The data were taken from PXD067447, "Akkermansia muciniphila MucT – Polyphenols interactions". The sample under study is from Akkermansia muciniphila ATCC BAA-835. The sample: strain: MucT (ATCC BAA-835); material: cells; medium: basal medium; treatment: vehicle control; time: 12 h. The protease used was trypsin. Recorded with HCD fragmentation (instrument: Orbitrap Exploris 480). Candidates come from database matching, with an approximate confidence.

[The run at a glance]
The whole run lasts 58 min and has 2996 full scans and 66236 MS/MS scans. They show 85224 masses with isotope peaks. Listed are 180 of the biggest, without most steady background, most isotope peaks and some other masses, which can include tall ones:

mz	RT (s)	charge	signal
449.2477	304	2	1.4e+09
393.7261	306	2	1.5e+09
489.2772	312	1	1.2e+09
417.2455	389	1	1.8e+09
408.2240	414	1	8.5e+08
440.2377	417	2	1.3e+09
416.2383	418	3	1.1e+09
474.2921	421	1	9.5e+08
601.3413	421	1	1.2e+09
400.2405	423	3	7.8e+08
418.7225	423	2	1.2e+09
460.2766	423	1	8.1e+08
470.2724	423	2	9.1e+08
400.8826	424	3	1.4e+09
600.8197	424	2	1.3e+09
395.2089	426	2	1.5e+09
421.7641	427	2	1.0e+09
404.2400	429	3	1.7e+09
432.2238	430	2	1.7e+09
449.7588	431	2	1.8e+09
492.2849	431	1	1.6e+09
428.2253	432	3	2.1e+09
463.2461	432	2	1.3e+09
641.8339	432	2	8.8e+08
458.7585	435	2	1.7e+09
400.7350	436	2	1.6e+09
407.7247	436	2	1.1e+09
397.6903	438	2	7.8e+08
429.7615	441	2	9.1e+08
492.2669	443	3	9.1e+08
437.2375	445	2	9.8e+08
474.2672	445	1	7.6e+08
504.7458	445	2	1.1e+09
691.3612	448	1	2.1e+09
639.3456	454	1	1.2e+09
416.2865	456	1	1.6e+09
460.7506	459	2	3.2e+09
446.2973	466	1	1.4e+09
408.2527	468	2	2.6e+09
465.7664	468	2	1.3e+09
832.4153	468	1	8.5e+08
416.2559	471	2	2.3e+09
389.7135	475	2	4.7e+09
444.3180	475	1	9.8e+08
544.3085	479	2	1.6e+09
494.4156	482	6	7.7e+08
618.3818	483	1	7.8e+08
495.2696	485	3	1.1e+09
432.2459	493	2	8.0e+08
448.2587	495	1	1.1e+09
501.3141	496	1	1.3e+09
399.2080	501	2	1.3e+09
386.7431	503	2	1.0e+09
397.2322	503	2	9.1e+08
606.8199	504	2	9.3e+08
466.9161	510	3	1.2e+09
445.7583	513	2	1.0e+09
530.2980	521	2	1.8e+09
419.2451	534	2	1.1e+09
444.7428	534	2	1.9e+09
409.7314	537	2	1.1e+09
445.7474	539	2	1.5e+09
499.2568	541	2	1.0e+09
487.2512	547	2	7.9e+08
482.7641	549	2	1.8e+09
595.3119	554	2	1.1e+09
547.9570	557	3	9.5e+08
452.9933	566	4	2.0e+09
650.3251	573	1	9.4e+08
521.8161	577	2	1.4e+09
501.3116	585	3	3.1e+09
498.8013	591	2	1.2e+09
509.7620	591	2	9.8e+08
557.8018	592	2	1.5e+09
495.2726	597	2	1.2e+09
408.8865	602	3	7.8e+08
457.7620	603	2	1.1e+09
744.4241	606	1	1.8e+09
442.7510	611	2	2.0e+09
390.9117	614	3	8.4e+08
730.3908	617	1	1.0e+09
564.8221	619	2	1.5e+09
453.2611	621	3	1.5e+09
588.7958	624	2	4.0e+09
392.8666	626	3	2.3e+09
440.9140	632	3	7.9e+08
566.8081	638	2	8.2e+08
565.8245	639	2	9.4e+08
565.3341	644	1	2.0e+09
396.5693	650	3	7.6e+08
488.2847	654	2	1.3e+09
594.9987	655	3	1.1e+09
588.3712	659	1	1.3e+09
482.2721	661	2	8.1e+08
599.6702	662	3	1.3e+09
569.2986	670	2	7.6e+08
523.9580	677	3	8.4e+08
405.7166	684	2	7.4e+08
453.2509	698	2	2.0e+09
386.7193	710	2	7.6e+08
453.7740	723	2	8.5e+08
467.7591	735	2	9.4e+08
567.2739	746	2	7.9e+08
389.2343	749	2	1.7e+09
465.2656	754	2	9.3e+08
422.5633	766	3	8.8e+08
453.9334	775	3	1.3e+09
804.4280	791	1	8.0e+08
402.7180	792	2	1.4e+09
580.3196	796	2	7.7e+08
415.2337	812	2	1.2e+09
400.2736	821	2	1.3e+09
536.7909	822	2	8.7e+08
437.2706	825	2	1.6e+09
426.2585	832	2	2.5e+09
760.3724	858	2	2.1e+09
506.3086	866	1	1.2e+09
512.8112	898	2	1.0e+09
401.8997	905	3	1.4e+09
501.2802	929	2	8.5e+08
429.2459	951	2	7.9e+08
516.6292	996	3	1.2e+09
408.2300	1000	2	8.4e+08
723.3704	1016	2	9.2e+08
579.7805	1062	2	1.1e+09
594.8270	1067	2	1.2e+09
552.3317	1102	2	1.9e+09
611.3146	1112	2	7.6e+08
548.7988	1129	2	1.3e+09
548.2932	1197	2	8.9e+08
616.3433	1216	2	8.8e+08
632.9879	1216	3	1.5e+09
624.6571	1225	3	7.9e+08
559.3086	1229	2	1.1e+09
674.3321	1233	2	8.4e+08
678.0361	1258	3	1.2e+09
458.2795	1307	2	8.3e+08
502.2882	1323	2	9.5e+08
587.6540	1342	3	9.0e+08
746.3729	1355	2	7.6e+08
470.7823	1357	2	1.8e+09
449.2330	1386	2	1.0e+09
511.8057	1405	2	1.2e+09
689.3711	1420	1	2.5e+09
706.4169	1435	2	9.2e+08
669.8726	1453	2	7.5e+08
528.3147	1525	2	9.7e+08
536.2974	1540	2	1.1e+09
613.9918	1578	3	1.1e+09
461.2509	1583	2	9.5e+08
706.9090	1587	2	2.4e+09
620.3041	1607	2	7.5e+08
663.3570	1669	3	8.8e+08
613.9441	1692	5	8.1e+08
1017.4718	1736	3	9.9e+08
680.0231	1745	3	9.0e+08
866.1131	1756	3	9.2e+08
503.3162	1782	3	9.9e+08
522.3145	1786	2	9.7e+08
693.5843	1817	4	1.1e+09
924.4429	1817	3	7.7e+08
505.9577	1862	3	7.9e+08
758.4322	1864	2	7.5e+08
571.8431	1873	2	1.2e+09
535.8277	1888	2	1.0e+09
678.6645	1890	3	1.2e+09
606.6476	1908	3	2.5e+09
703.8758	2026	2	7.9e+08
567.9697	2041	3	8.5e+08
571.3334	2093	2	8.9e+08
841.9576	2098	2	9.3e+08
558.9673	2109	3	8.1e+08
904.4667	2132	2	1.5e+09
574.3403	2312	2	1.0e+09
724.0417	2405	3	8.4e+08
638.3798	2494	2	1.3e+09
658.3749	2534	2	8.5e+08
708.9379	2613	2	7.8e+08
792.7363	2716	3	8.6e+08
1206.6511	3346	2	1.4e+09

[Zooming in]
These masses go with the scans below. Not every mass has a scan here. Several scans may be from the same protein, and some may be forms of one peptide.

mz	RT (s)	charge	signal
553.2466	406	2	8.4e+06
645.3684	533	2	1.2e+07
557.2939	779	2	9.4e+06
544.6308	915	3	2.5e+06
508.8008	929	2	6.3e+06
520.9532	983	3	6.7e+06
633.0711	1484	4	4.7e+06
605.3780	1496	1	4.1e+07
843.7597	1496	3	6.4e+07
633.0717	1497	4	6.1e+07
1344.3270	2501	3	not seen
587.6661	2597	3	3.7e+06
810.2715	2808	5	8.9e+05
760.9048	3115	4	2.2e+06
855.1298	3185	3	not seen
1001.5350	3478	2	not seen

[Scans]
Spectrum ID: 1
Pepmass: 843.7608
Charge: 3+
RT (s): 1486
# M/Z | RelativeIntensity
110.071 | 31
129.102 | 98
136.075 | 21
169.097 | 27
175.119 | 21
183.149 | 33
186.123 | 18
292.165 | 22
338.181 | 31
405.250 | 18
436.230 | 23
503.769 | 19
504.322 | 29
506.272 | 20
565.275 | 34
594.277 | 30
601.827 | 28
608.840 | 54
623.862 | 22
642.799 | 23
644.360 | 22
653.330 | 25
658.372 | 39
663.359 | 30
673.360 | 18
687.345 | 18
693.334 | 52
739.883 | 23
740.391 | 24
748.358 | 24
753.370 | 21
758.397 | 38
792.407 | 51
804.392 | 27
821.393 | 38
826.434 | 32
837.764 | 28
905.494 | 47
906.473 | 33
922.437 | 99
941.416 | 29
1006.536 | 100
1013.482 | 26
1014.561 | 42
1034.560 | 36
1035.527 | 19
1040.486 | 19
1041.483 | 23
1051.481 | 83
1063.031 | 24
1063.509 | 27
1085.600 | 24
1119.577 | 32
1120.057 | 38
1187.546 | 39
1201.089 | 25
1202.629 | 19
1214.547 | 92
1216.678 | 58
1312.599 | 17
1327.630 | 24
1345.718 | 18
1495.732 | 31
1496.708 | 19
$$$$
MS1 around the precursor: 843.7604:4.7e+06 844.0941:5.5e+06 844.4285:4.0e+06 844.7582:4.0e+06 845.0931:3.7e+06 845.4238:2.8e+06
Peptide call: KYLVGETKDPALYETQQEFNR
Certainty: high, 99%
Alternative assignments: none
Source protein: DUF4381 domain-containing protein (Amuc_1779, B2UMP1)
Interpreted peaks: 922.437: y7 | 1214.547: y9 | 1051.481: y8 | 693.334: y5 | 658.372: b12++ | 821.393: y6 | 1034.560: b9 | 565.275: y4 | 1119.577: y19++ | 1495.732: y12 | 504.322: b4 | 837.764: precursor-H2O+++ | 601.827: b11++ | 169.097: PA internal | 1013.482: y17++ | 1201.089: y20++ | 1063.031: y18++ | 1327.630: y10 | 748.358: y12++ | 436.230: y3 | 292.165: b2 | 175.119: y1 | 136.075: Imm-Y | 1202.629: b11 | 405.250: b3 | 673.360: b6-NH3

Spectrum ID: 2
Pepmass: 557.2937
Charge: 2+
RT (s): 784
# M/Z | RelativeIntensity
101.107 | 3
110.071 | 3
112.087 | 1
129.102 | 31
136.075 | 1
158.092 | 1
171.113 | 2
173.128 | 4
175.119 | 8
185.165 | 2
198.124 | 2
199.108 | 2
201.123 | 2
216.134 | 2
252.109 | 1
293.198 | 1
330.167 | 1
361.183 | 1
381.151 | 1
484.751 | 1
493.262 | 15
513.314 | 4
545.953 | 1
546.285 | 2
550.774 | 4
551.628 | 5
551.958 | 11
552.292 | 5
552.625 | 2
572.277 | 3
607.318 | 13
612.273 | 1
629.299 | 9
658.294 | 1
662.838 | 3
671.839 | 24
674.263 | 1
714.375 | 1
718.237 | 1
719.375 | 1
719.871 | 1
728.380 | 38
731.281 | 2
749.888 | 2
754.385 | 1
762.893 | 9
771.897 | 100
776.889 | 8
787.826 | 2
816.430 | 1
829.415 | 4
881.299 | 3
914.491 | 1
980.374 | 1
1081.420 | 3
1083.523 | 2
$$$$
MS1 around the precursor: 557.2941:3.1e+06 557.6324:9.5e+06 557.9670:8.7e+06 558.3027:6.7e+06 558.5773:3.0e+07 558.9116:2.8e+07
Peptide call: no reliable match

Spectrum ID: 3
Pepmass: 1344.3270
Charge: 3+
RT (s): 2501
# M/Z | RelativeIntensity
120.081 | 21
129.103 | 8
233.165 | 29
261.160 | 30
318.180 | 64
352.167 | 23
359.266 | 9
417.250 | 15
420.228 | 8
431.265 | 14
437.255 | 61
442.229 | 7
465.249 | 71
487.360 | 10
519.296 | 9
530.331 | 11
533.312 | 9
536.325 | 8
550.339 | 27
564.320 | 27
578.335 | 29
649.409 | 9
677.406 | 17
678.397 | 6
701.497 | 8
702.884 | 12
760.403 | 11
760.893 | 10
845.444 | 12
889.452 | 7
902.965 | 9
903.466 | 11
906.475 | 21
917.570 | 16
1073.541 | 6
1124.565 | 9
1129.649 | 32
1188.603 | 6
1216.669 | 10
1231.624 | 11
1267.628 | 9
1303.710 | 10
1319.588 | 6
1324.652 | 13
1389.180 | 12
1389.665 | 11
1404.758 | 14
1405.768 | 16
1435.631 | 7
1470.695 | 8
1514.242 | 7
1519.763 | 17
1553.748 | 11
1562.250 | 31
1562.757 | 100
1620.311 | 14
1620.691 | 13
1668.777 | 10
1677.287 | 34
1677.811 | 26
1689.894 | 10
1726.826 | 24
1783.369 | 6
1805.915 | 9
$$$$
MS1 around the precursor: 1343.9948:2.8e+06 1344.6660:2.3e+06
Peptide call: LFGFIVNDPSYENASQTNN[+0.9840]IDGIDTSSPDSETLKVLK selected as M+1
Certainty: low, 40%
Alternative assignments: LFGFIVNDPSYENASQTN[+0.9840]NIDGIDTSSPDSETLKVLK selected as M+1 (low, 40%)
Source protein: Antitoxin SocA-like Panacea domain-containing protein (Amuc_0327, B2UMW1), if the peptide is right
Interpreted peaks (top candidate): 1562.757: y29++ | 465.249: b4 | 318.180: b3 | 437.255: a4 | 1677.287: y31++ | 1129.649: y10 | 261.160: b2 | 578.335: b5 | 233.165: a2 | 550.339: a5 | 1726.826: y32++ | 352.167: FGF internal | 120.081: Imm-F | 906.475: b8 | 677.406: b6 | 1519.763: y14 | 1405.768: y13 isotope | 917.570: y8 | 417.250: GFIV internal | 1404.758: y13 | 1324.652: y25++ | 702.884: y13++ | 1389.180: y26++ | 845.444: y16++ | 1553.748: y29-H2O++ | 903.466: y17++ isotope | 760.403: y14++ | 1216.669: y11 | 487.360: y4 | 1668.777: y31-NH3++ | 1303.710: y12 | 1689.894: y16 | 359.266: y3 | 902.965: y17++ | 1267.628: y24++ | 1124.565: y21++ | 649.409: a6 | 701.497: y6 | 1470.695: y27++ | 129.103: y1-H2O | 442.229: IVND internal | 1514.242: y28++ | 889.452: b8-NH3 | 1783.369: y33++ | 1188.603: y22++ | 1073.541: b10-NH3

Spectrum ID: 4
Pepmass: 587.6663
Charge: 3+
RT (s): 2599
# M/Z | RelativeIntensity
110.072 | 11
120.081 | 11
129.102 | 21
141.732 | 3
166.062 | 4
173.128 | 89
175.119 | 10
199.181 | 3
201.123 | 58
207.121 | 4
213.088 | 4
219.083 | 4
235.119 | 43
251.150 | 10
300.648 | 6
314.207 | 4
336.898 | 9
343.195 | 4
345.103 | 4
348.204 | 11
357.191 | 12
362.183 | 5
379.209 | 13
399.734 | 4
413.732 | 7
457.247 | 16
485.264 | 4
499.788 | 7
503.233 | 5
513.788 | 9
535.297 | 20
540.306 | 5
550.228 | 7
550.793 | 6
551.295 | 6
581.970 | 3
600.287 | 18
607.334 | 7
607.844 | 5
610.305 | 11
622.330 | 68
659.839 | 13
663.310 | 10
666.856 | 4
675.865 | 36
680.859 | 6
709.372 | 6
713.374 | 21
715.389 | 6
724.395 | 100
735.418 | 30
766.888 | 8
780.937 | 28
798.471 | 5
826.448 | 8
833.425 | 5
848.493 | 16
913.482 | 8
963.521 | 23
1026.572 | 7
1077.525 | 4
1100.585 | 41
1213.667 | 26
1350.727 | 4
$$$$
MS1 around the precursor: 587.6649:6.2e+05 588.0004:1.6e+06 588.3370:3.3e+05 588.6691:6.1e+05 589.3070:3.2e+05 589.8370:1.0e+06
Peptide call: SIIPHLHDLLSGVFGR
Certainty: high, 99%
Alternative assignments: none
Source protein: Non-specific serine/threonine protein kinase (Amuc_0921, B2UQL8)
Interpreted peaks: 724.395: y13++ | 173.128: a2 | 622.330: y6 | 201.123: b2 | 235.119: PH internal | 1100.585: y10 | 675.865: y12++ | 735.418: y7 | 780.937: y14++ | 1213.667: y11 | 963.521: y9 | 713.374: PHLHDL internal | 535.297: y5 | 600.287: PHLHD internal | 848.493: y8 | 457.247: b8++ | 379.209: y3 | 120.081: Imm-F | 110.072: Imm-H | 348.204: IPH internal | 251.150: HL internal | 175.119: y1 | 513.788: b9++ | 913.482: b8 | 607.334: y11++ | 1026.572: b9 | 715.389: y13-H2O++ | 551.295: y10++ isotope | 550.793: y10++ | 503.233: HLHD internal | 798.471: b7 | 362.183: y3-NH3 | 399.734: b7++ | 314.207: b3 | 666.856: y12-H2O++ | 485.264: PHLH internal | 1350.727: y12

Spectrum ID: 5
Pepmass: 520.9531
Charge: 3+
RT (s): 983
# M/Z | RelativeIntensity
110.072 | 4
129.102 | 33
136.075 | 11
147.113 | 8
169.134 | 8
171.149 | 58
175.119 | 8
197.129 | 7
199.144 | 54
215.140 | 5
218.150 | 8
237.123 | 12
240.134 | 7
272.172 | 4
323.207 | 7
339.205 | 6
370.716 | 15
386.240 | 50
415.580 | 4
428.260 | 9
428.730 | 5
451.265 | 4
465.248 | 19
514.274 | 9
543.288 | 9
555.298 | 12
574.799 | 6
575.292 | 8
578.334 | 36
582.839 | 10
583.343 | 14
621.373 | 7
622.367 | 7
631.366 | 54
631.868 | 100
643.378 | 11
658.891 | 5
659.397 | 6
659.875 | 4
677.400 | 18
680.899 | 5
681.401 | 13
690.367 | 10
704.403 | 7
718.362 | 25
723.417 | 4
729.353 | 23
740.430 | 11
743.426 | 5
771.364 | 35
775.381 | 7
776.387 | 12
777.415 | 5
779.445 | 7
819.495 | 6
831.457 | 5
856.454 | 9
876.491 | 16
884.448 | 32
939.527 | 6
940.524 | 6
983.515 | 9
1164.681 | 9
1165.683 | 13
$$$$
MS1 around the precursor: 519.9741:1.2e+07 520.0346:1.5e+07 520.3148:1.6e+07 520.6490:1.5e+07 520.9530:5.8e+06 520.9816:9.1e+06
Peptide call: LREEEGGLVLCSKK
Certainty: fairly high, 90%
Alternative assignments: none
Source protein: Antitoxin SocA-like Panacea domain-containing protein (Amuc_0327, B2UMW1)
Interpreted peaks: 578.334: y5 | 771.364: b7 | 129.102: y1-H2O | 884.448: b8 | 465.248: y4 | 677.400: y6 | 983.515: b9 | 856.454: a8 | 147.113: y1 | 659.397: y6-H2O | 339.205: y6++
Probable second peptide in the scan: VVVPPKGAAPSAVPAAK (3+), giving 199.144: b2 | 218.150: y2 | 386.240: y4 | 643.378: y7 | 740.430: y8 | 939.527: y11 | 1164.681: y13

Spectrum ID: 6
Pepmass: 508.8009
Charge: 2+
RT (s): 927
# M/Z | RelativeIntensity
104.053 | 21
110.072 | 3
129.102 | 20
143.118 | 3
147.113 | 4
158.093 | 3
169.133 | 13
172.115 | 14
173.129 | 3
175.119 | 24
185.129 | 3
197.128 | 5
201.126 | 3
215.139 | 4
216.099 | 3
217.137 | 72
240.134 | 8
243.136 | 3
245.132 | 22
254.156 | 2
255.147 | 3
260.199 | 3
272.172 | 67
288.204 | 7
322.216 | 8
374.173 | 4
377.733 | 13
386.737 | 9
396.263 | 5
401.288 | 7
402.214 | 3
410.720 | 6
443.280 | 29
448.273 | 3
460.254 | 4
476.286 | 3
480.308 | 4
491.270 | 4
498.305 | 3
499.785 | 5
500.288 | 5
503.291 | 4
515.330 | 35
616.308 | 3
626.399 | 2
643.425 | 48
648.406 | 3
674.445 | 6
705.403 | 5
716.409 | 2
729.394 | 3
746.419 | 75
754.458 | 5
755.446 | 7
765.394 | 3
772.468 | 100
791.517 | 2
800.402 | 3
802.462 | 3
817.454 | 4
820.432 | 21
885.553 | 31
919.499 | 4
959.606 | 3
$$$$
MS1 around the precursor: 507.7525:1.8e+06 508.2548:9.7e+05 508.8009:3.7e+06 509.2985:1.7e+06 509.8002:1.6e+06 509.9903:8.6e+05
Peptide call: MLEKNLIR
Certainty: high, 99%
Alternative assignments: none
Source protein: Antitoxin SocA-like Panacea domain-containing protein (Amuc_0327, B2UMW1)
Interpreted peaks: 772.468: y6 | 217.137: a2 | 643.425: y5 | 515.330: y4 | 885.553: y7 | 443.280: y7++ | 175.119: y1 | 245.132: b2 | 104.053: Imm-M | 377.733: y6-H2O++ | 386.737: y6++ | 322.216: y5++ | 755.446: y6-NH3 | 401.288: y3 | 288.204: y2 | 500.288: precursor-NH3++ | 754.458: y6-H2O | 215.139: LE-CO internal | 374.173: b3 | 158.093: y1-NH3 | 616.308: b5 | 243.136: LE internal | 498.305: y4-NH3 | 729.394: b6 | 626.399: y5-NH3

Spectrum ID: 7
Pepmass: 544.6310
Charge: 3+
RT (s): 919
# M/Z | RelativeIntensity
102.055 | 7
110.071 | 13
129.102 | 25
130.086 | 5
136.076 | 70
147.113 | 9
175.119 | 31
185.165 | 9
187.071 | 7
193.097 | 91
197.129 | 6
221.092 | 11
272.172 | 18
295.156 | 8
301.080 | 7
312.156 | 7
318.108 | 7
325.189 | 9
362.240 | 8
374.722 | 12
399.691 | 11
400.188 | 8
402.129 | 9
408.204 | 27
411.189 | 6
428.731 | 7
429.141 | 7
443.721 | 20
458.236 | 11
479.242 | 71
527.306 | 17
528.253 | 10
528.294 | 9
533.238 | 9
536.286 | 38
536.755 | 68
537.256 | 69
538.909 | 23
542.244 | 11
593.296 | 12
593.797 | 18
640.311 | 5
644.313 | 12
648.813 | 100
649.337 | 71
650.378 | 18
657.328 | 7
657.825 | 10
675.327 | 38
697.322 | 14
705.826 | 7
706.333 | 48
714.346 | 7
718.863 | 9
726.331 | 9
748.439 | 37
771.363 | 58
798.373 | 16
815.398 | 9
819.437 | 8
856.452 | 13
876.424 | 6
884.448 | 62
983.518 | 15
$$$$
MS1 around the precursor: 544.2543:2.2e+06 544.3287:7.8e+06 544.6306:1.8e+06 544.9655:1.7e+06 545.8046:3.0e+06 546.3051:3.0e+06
Relative to scan 5, this peptide measures about 71.03 Da heavier. Shared peaks include that scan's b7, b8, b9 and y1. Moved by the same mass, divided by the ion's charge: that scan's y4 to 536.286, y6 to 748.439, y6++ to 374.722.
Peptide call: LREEEGGLVLC[+71.0371]SKK
Certainty: fairly high, 90%
Alternative assignments: none
Source protein: Antitoxin SocA-like Panacea domain-containing protein (Amuc_0327, B2UMW1)
Interpreted peaks: 884.448: b8 | 771.363: b7 | 536.286: y4 | 748.439: y6 | 129.102: y1-H2O | 983.518: b9 | 697.322: b6-NH3 | 856.452: a8 | 374.722: y6++ | 325.189: y5++ | 147.113: y1 | 362.240: y3 | 102.055: Imm-E | 714.346: b6 | 130.086: y1-NH3

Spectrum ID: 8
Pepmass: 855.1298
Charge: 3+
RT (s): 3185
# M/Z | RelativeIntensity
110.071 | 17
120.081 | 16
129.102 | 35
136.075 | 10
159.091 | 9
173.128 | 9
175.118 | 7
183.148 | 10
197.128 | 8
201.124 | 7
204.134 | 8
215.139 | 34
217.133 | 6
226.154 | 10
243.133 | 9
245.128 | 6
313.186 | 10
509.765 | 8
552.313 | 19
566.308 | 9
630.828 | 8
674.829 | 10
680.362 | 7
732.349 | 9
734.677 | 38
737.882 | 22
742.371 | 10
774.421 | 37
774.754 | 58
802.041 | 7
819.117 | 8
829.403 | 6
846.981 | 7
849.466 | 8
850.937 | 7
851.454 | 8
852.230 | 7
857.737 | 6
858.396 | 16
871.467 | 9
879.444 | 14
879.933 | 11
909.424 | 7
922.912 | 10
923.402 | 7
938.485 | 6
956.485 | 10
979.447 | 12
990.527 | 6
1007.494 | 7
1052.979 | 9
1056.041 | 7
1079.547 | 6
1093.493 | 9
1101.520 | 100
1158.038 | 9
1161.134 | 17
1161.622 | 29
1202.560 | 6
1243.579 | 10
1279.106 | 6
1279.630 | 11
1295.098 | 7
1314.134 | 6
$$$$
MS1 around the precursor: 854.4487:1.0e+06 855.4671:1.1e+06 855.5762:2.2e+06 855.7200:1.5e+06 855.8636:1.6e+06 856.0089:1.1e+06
Peptide call: EIPLNQEKVEWLKTIMYMLGK
Certainty: fairly high, 90%
Alternative assignments: none
Source protein: Antitoxin SocA-like Panacea domain-containing protein (Amuc_0327, B2UMW1)
Interpreted peaks: 774.754: y19+++ isotope | 774.421: y19+++ | 129.102: y1-H2O | 215.139: a2 | 1161.134: y19++ | 136.075: Imm-Y | 956.485: y8 | 742.371: y6 | 243.133: b2 | 159.091: Imm-W | 849.466: precursor-NH3+++ | 204.134: y2 | 1056.041: y17++ | 938.485: y8-H2O | 990.527: y16-NH3++

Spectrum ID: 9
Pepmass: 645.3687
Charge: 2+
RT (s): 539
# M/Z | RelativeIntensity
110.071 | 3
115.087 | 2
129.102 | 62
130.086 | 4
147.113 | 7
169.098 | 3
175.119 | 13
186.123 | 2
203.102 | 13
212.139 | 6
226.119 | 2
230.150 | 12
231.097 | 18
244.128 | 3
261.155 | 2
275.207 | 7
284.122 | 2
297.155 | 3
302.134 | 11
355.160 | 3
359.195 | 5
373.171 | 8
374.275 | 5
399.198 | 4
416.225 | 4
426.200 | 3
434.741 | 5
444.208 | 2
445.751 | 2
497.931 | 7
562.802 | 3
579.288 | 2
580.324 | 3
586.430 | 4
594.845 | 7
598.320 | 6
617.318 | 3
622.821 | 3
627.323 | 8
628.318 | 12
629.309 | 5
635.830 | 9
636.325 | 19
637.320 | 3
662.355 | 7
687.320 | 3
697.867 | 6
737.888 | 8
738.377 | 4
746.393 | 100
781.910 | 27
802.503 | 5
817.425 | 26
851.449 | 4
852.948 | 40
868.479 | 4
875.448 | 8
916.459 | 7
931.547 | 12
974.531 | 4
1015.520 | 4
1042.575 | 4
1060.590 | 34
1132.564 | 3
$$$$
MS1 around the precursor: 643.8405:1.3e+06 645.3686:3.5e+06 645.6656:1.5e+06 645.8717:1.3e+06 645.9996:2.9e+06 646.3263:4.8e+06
Peptide call: TKEETDLVVKK
Certainty: high, 99%
Alternative assignments: none
Source protein: DUF4381 domain-containing protein (Amuc_1779, B2UMP1)
Interpreted peaks: 129.102: y1-H2O | 1060.590: y9 | 230.150: b2 | 931.547: y8 | 594.845: y10++ | 275.207: y2 | 916.459: b8 | 147.113: y1 | 212.139: b2-H2O | 374.275: y3 | 802.503: y7 | 359.195: b3 | 1015.520: b9 | 586.430: y5 | 1042.575: y9-H2O | 130.086: y1-NH3

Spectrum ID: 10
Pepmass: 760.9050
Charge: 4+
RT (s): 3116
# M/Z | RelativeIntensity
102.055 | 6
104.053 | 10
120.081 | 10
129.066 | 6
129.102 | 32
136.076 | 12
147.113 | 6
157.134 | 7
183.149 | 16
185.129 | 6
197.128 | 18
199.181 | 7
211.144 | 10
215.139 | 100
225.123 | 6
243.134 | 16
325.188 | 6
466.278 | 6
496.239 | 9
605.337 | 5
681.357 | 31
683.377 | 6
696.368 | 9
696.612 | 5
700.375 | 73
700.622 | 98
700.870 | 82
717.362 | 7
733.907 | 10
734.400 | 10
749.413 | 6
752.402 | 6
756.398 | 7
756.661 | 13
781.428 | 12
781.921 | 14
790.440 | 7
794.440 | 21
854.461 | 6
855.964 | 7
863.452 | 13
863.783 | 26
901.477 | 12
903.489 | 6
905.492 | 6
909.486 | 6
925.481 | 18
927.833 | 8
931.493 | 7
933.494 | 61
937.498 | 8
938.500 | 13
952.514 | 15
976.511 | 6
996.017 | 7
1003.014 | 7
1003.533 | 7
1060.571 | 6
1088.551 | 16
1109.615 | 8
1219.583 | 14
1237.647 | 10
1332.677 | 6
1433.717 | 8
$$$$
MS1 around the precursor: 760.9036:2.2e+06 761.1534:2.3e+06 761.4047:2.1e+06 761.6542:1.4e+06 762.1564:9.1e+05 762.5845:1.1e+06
Relative to scan 8, this peptide measures about 477.22 Da heavier. The peaks in common include that scan's b2. Shifted by that mass, divided by the ion's charge: that scan's y2 to 681.357 (y6 here), y6 to 1219.583 (y10 here), y8 to 1433.717 (y12 here), y19+++ to 933.494 (y23+++ here).
Peptide call: EIPLNQEKVEWLKTIMYMLGKYGEK
Certainty: high, 99%
Alternative assignments: none
Source protein: Antitoxin SocA-like Panacea domain-containing protein (Amuc_0327, B2UMW1)
Interpreted peaks: 215.139: a2 | 700.622: y23++++ isotope | 700.870: y23++++ 2nd isotope | 700.375: y23++++ | 933.494: y23+++ | 129.102: y1-H2O | 681.357: y6 | 863.783: y21+++ isotope | 794.440: y7 | 925.481: y8 | 183.149: IP-CO internal | 1088.551: y9 | 243.134: b2 | 952.514: b8 | 1219.583: y10 | 863.452: y21+++ | 136.076: Imm-Y | 1237.647: y20++ | 104.053: Imm-M | 211.144: IP internal | 496.239: y4 | 1433.717: y12 | 756.398: precursor-H2O++++ | 717.362: y12++ | 325.188: PLN internal | 225.123: b2-H2O | 102.055: a1 | 1332.677: y11 | 147.113: y1 | 903.489: b22+++

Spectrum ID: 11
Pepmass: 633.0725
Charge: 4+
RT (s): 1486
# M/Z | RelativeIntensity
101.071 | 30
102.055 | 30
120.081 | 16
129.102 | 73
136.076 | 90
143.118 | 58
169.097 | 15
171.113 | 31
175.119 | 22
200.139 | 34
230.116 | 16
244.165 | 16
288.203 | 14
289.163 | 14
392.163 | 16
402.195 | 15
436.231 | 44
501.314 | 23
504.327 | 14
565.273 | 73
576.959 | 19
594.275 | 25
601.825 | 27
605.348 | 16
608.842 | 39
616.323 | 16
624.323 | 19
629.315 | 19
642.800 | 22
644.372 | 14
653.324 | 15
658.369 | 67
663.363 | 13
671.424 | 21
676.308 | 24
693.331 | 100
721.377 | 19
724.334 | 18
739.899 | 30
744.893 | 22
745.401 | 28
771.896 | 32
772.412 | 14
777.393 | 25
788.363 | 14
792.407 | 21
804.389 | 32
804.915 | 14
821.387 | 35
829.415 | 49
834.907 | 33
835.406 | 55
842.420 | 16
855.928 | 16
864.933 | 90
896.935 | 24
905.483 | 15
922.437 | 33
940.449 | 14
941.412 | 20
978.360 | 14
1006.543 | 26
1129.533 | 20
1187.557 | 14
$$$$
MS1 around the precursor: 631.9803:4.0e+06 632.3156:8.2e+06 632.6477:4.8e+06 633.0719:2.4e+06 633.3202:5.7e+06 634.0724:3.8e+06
The same neutral mass as scan 1, in a different charge state and at about the same time. The peaks in common include scan 1's b11++, b12++, y1, y3, y4, y5, y6 and y7.
Peptide call: KYLVGETKDPALYETQQEFNR
Certainty: high, 99%
Alternative assignments: none
Source protein: DUF4381 domain-containing protein (Amuc_1779, B2UMP1)
Interpreted peaks: 693.331: y5 | 136.076: Imm-Y | 565.273: y4 | 658.369: b12++ | 436.231: y3 | 821.387: y6 | 922.437: y7 | 102.055: Imm-E | 739.899: b13++ | 101.071: Imm-Q | 601.825: b11++ | 676.308: y5-NH3 | 175.119: y1 | 120.081: Imm-F | 402.195: y6-H2O++ | 289.163: y2

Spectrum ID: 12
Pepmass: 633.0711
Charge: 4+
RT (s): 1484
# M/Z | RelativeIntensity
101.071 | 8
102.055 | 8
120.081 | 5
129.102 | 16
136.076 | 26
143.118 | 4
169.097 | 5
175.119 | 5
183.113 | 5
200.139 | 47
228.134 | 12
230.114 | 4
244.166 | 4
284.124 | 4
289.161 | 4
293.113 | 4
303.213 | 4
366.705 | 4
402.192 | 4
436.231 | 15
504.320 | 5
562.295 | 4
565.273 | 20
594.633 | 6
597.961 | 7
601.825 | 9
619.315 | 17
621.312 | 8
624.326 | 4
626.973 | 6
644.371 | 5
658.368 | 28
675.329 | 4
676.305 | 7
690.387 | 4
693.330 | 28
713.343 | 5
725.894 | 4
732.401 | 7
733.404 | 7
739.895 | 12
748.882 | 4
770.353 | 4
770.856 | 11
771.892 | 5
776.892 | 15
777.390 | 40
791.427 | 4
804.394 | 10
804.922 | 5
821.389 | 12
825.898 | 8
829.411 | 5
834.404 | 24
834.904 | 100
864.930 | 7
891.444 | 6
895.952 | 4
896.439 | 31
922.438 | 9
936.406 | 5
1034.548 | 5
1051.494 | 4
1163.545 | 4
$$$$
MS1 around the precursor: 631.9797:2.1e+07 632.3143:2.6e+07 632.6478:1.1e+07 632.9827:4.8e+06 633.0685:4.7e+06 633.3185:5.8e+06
The same neutral mass as scan 1, at another charge and at about the same time. Shared peaks include that scan's b12++, y1, y3, y4, y5, y6, y7 and y8.
Peptide call: KYLVGETKDPALYETQQEFNR
Certainty: high, 99%
Alternative assignments: none
Source protein: DUF4381 domain-containing protein (Amuc_1779, B2UMP1)
Interpreted peaks: 693.330: y5 | 658.368: b12++ | 136.076: Imm-Y | 565.273: y4 | 436.231: y3 | 739.895: b13++ | 821.389: y6 | 601.825: b11++ | 922.438: y7 | 102.055: Imm-E | 101.071: Imm-Q | 676.305: y5-NH3 | 120.081: Imm-F | 175.119: y1 | 504.320: b4 | 1034.548: b9 | 289.161: y2 | 1051.494: y8 | 791.427: b7 | 690.387: b6 | 402.192: y6-H2O++ | 284.124: DPA internal | 675.329: y5-H2O

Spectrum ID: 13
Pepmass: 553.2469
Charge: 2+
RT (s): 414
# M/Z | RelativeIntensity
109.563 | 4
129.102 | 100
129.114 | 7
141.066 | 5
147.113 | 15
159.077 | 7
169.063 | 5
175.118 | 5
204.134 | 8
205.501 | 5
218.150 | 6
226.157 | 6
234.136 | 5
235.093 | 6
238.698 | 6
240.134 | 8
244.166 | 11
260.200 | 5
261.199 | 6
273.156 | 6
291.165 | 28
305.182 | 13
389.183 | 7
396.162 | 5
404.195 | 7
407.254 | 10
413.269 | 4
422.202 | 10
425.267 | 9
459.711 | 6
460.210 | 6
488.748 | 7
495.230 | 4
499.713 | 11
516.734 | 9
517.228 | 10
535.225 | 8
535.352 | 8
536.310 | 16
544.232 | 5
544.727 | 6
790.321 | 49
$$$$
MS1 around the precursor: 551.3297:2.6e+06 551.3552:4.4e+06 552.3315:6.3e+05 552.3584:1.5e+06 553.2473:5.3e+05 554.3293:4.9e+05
Peptide call: unknown

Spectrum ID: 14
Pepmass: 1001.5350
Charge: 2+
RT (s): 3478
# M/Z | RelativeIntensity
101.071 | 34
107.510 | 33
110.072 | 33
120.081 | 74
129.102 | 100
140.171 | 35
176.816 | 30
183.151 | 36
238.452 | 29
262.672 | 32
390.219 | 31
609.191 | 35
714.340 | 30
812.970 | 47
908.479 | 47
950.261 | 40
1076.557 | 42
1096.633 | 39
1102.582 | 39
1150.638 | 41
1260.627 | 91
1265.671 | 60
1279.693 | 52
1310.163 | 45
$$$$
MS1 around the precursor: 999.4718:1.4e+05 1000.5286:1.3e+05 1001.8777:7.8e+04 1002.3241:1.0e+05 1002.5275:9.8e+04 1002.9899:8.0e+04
Peptide call: unknown

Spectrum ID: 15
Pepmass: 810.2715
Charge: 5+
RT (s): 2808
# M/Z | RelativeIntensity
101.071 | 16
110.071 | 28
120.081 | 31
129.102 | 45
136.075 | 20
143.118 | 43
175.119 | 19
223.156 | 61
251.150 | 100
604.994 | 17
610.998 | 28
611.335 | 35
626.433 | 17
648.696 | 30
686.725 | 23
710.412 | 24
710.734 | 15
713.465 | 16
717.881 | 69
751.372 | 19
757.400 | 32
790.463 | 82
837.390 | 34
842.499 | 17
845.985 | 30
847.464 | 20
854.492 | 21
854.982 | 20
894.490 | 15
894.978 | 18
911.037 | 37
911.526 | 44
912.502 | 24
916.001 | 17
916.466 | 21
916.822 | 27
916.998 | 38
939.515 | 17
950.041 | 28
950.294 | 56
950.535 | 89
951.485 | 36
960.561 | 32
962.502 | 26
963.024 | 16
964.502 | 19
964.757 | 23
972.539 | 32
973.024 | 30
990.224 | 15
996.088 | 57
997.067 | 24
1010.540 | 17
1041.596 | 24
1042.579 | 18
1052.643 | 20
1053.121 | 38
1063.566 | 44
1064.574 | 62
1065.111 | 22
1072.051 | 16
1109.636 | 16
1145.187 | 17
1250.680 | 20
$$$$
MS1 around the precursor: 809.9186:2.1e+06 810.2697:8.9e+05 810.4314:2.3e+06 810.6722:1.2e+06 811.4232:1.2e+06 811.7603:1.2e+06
Peptide call: HLPLATALKLHEGNYTALLAVLQPLKEAAQESPLLKR
Certainty: fairly high, 90%
Alternative assignments: none
Source protein: Non-specific serine/threonine protein kinase (Amuc_0921, B2UQL8)
Interpreted peaks: 251.150: b2 | 790.463: y14++ | 223.156: a2 | 996.088: y18++ | 911.037: y16++ | 611.335: b17+++ isotope | 972.539: b18++ | 960.561: y17++ | 648.696: b18+++ | 845.985: y15-NH3++ | 610.998: b17+++ | 110.071: Imm-H | 1041.596: y9 | 854.492: y15++ | 1052.643: y19++ | 136.075: Imm-Y | 175.119: y1 | 626.433: y5 | 842.499: y7 | 916.001: b17++ | 713.465: y6 | 101.071: Imm-Q

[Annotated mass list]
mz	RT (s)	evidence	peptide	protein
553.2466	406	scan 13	unknown	-
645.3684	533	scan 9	TKEETDLVVKK	DUF4381 domain-containing protein (B2UMP1)
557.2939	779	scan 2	unknown	-
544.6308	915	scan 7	LREEEGGLVLC[+71.0371]SKK	Antitoxin SocA-like Panacea domain-containing protein (B2UMW1)
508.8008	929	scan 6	MLEKNLIR	Antitoxin SocA-like Panacea domain-containing protein (B2UMW1)
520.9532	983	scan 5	LREEEGGLVLCSKK	Antitoxin SocA-like Panacea domain-containing protein (B2UMW1)
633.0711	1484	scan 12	KYLVGETKDPALYETQQEFNR	DUF4381 domain-containing protein (B2UMP1)
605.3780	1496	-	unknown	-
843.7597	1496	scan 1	KYLVGETKDPALYETQQEFNR	DUF4381 domain-containing protein (B2UMP1)
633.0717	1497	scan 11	KYLVGETKDPALYETQQEFNR	DUF4381 domain-containing protein (B2UMP1)
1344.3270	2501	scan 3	LFGFIVNDPSYENASQTNN[+0.9840]IDGIDTSSPDSETLKVLK selected as M+1 (only a guess)	Antitoxin SocA-like Panacea domain-containing protein (B2UMW1), if the peptide is right
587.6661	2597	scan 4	SIIPHLHDLLSGVFGR	Non-specific serine/threonine protein kinase (B2UQL8)
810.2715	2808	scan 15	HLPLATALKLHEGNYTALLAVLQPLKEAAQESPLLKR	Non-specific serine/threonine protein kinase (B2UQL8)
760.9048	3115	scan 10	EIPLNQEKVEWLKTIMYMLGKYGEK	Antitoxin SocA-like Panacea domain-containing protein (B2UMW1)
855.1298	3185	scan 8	EIPLNQEKVEWLKTIMYMLGK	Antitoxin SocA-like Panacea domain-containing protein (B2UMW1)
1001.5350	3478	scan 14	unknown	-

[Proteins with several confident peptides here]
- Scans 1, 9, 11 and 12: 2 peptides of DUF4381 domain-containing protein (Amuc_1779, B2UMP1). These scans cover residues 106-126 and 186-196 of its 204 residues.
- Scans 4 and 15: 2 peptides of Non-specific serine/threonine protein kinase (Amuc_0921, B2UQL8). These scans cover residues 196-232 and 748-763 of its 895 residues.
- Scans 5, 6, 7, 8 and 10: 4 peptides of Antitoxin SocA-like Panacea domain-containing protein (Amuc_0327, B2UMW1). These scans cover residues 1-8 and 84-122 of its 195 residues. Scan 3 may belong here too.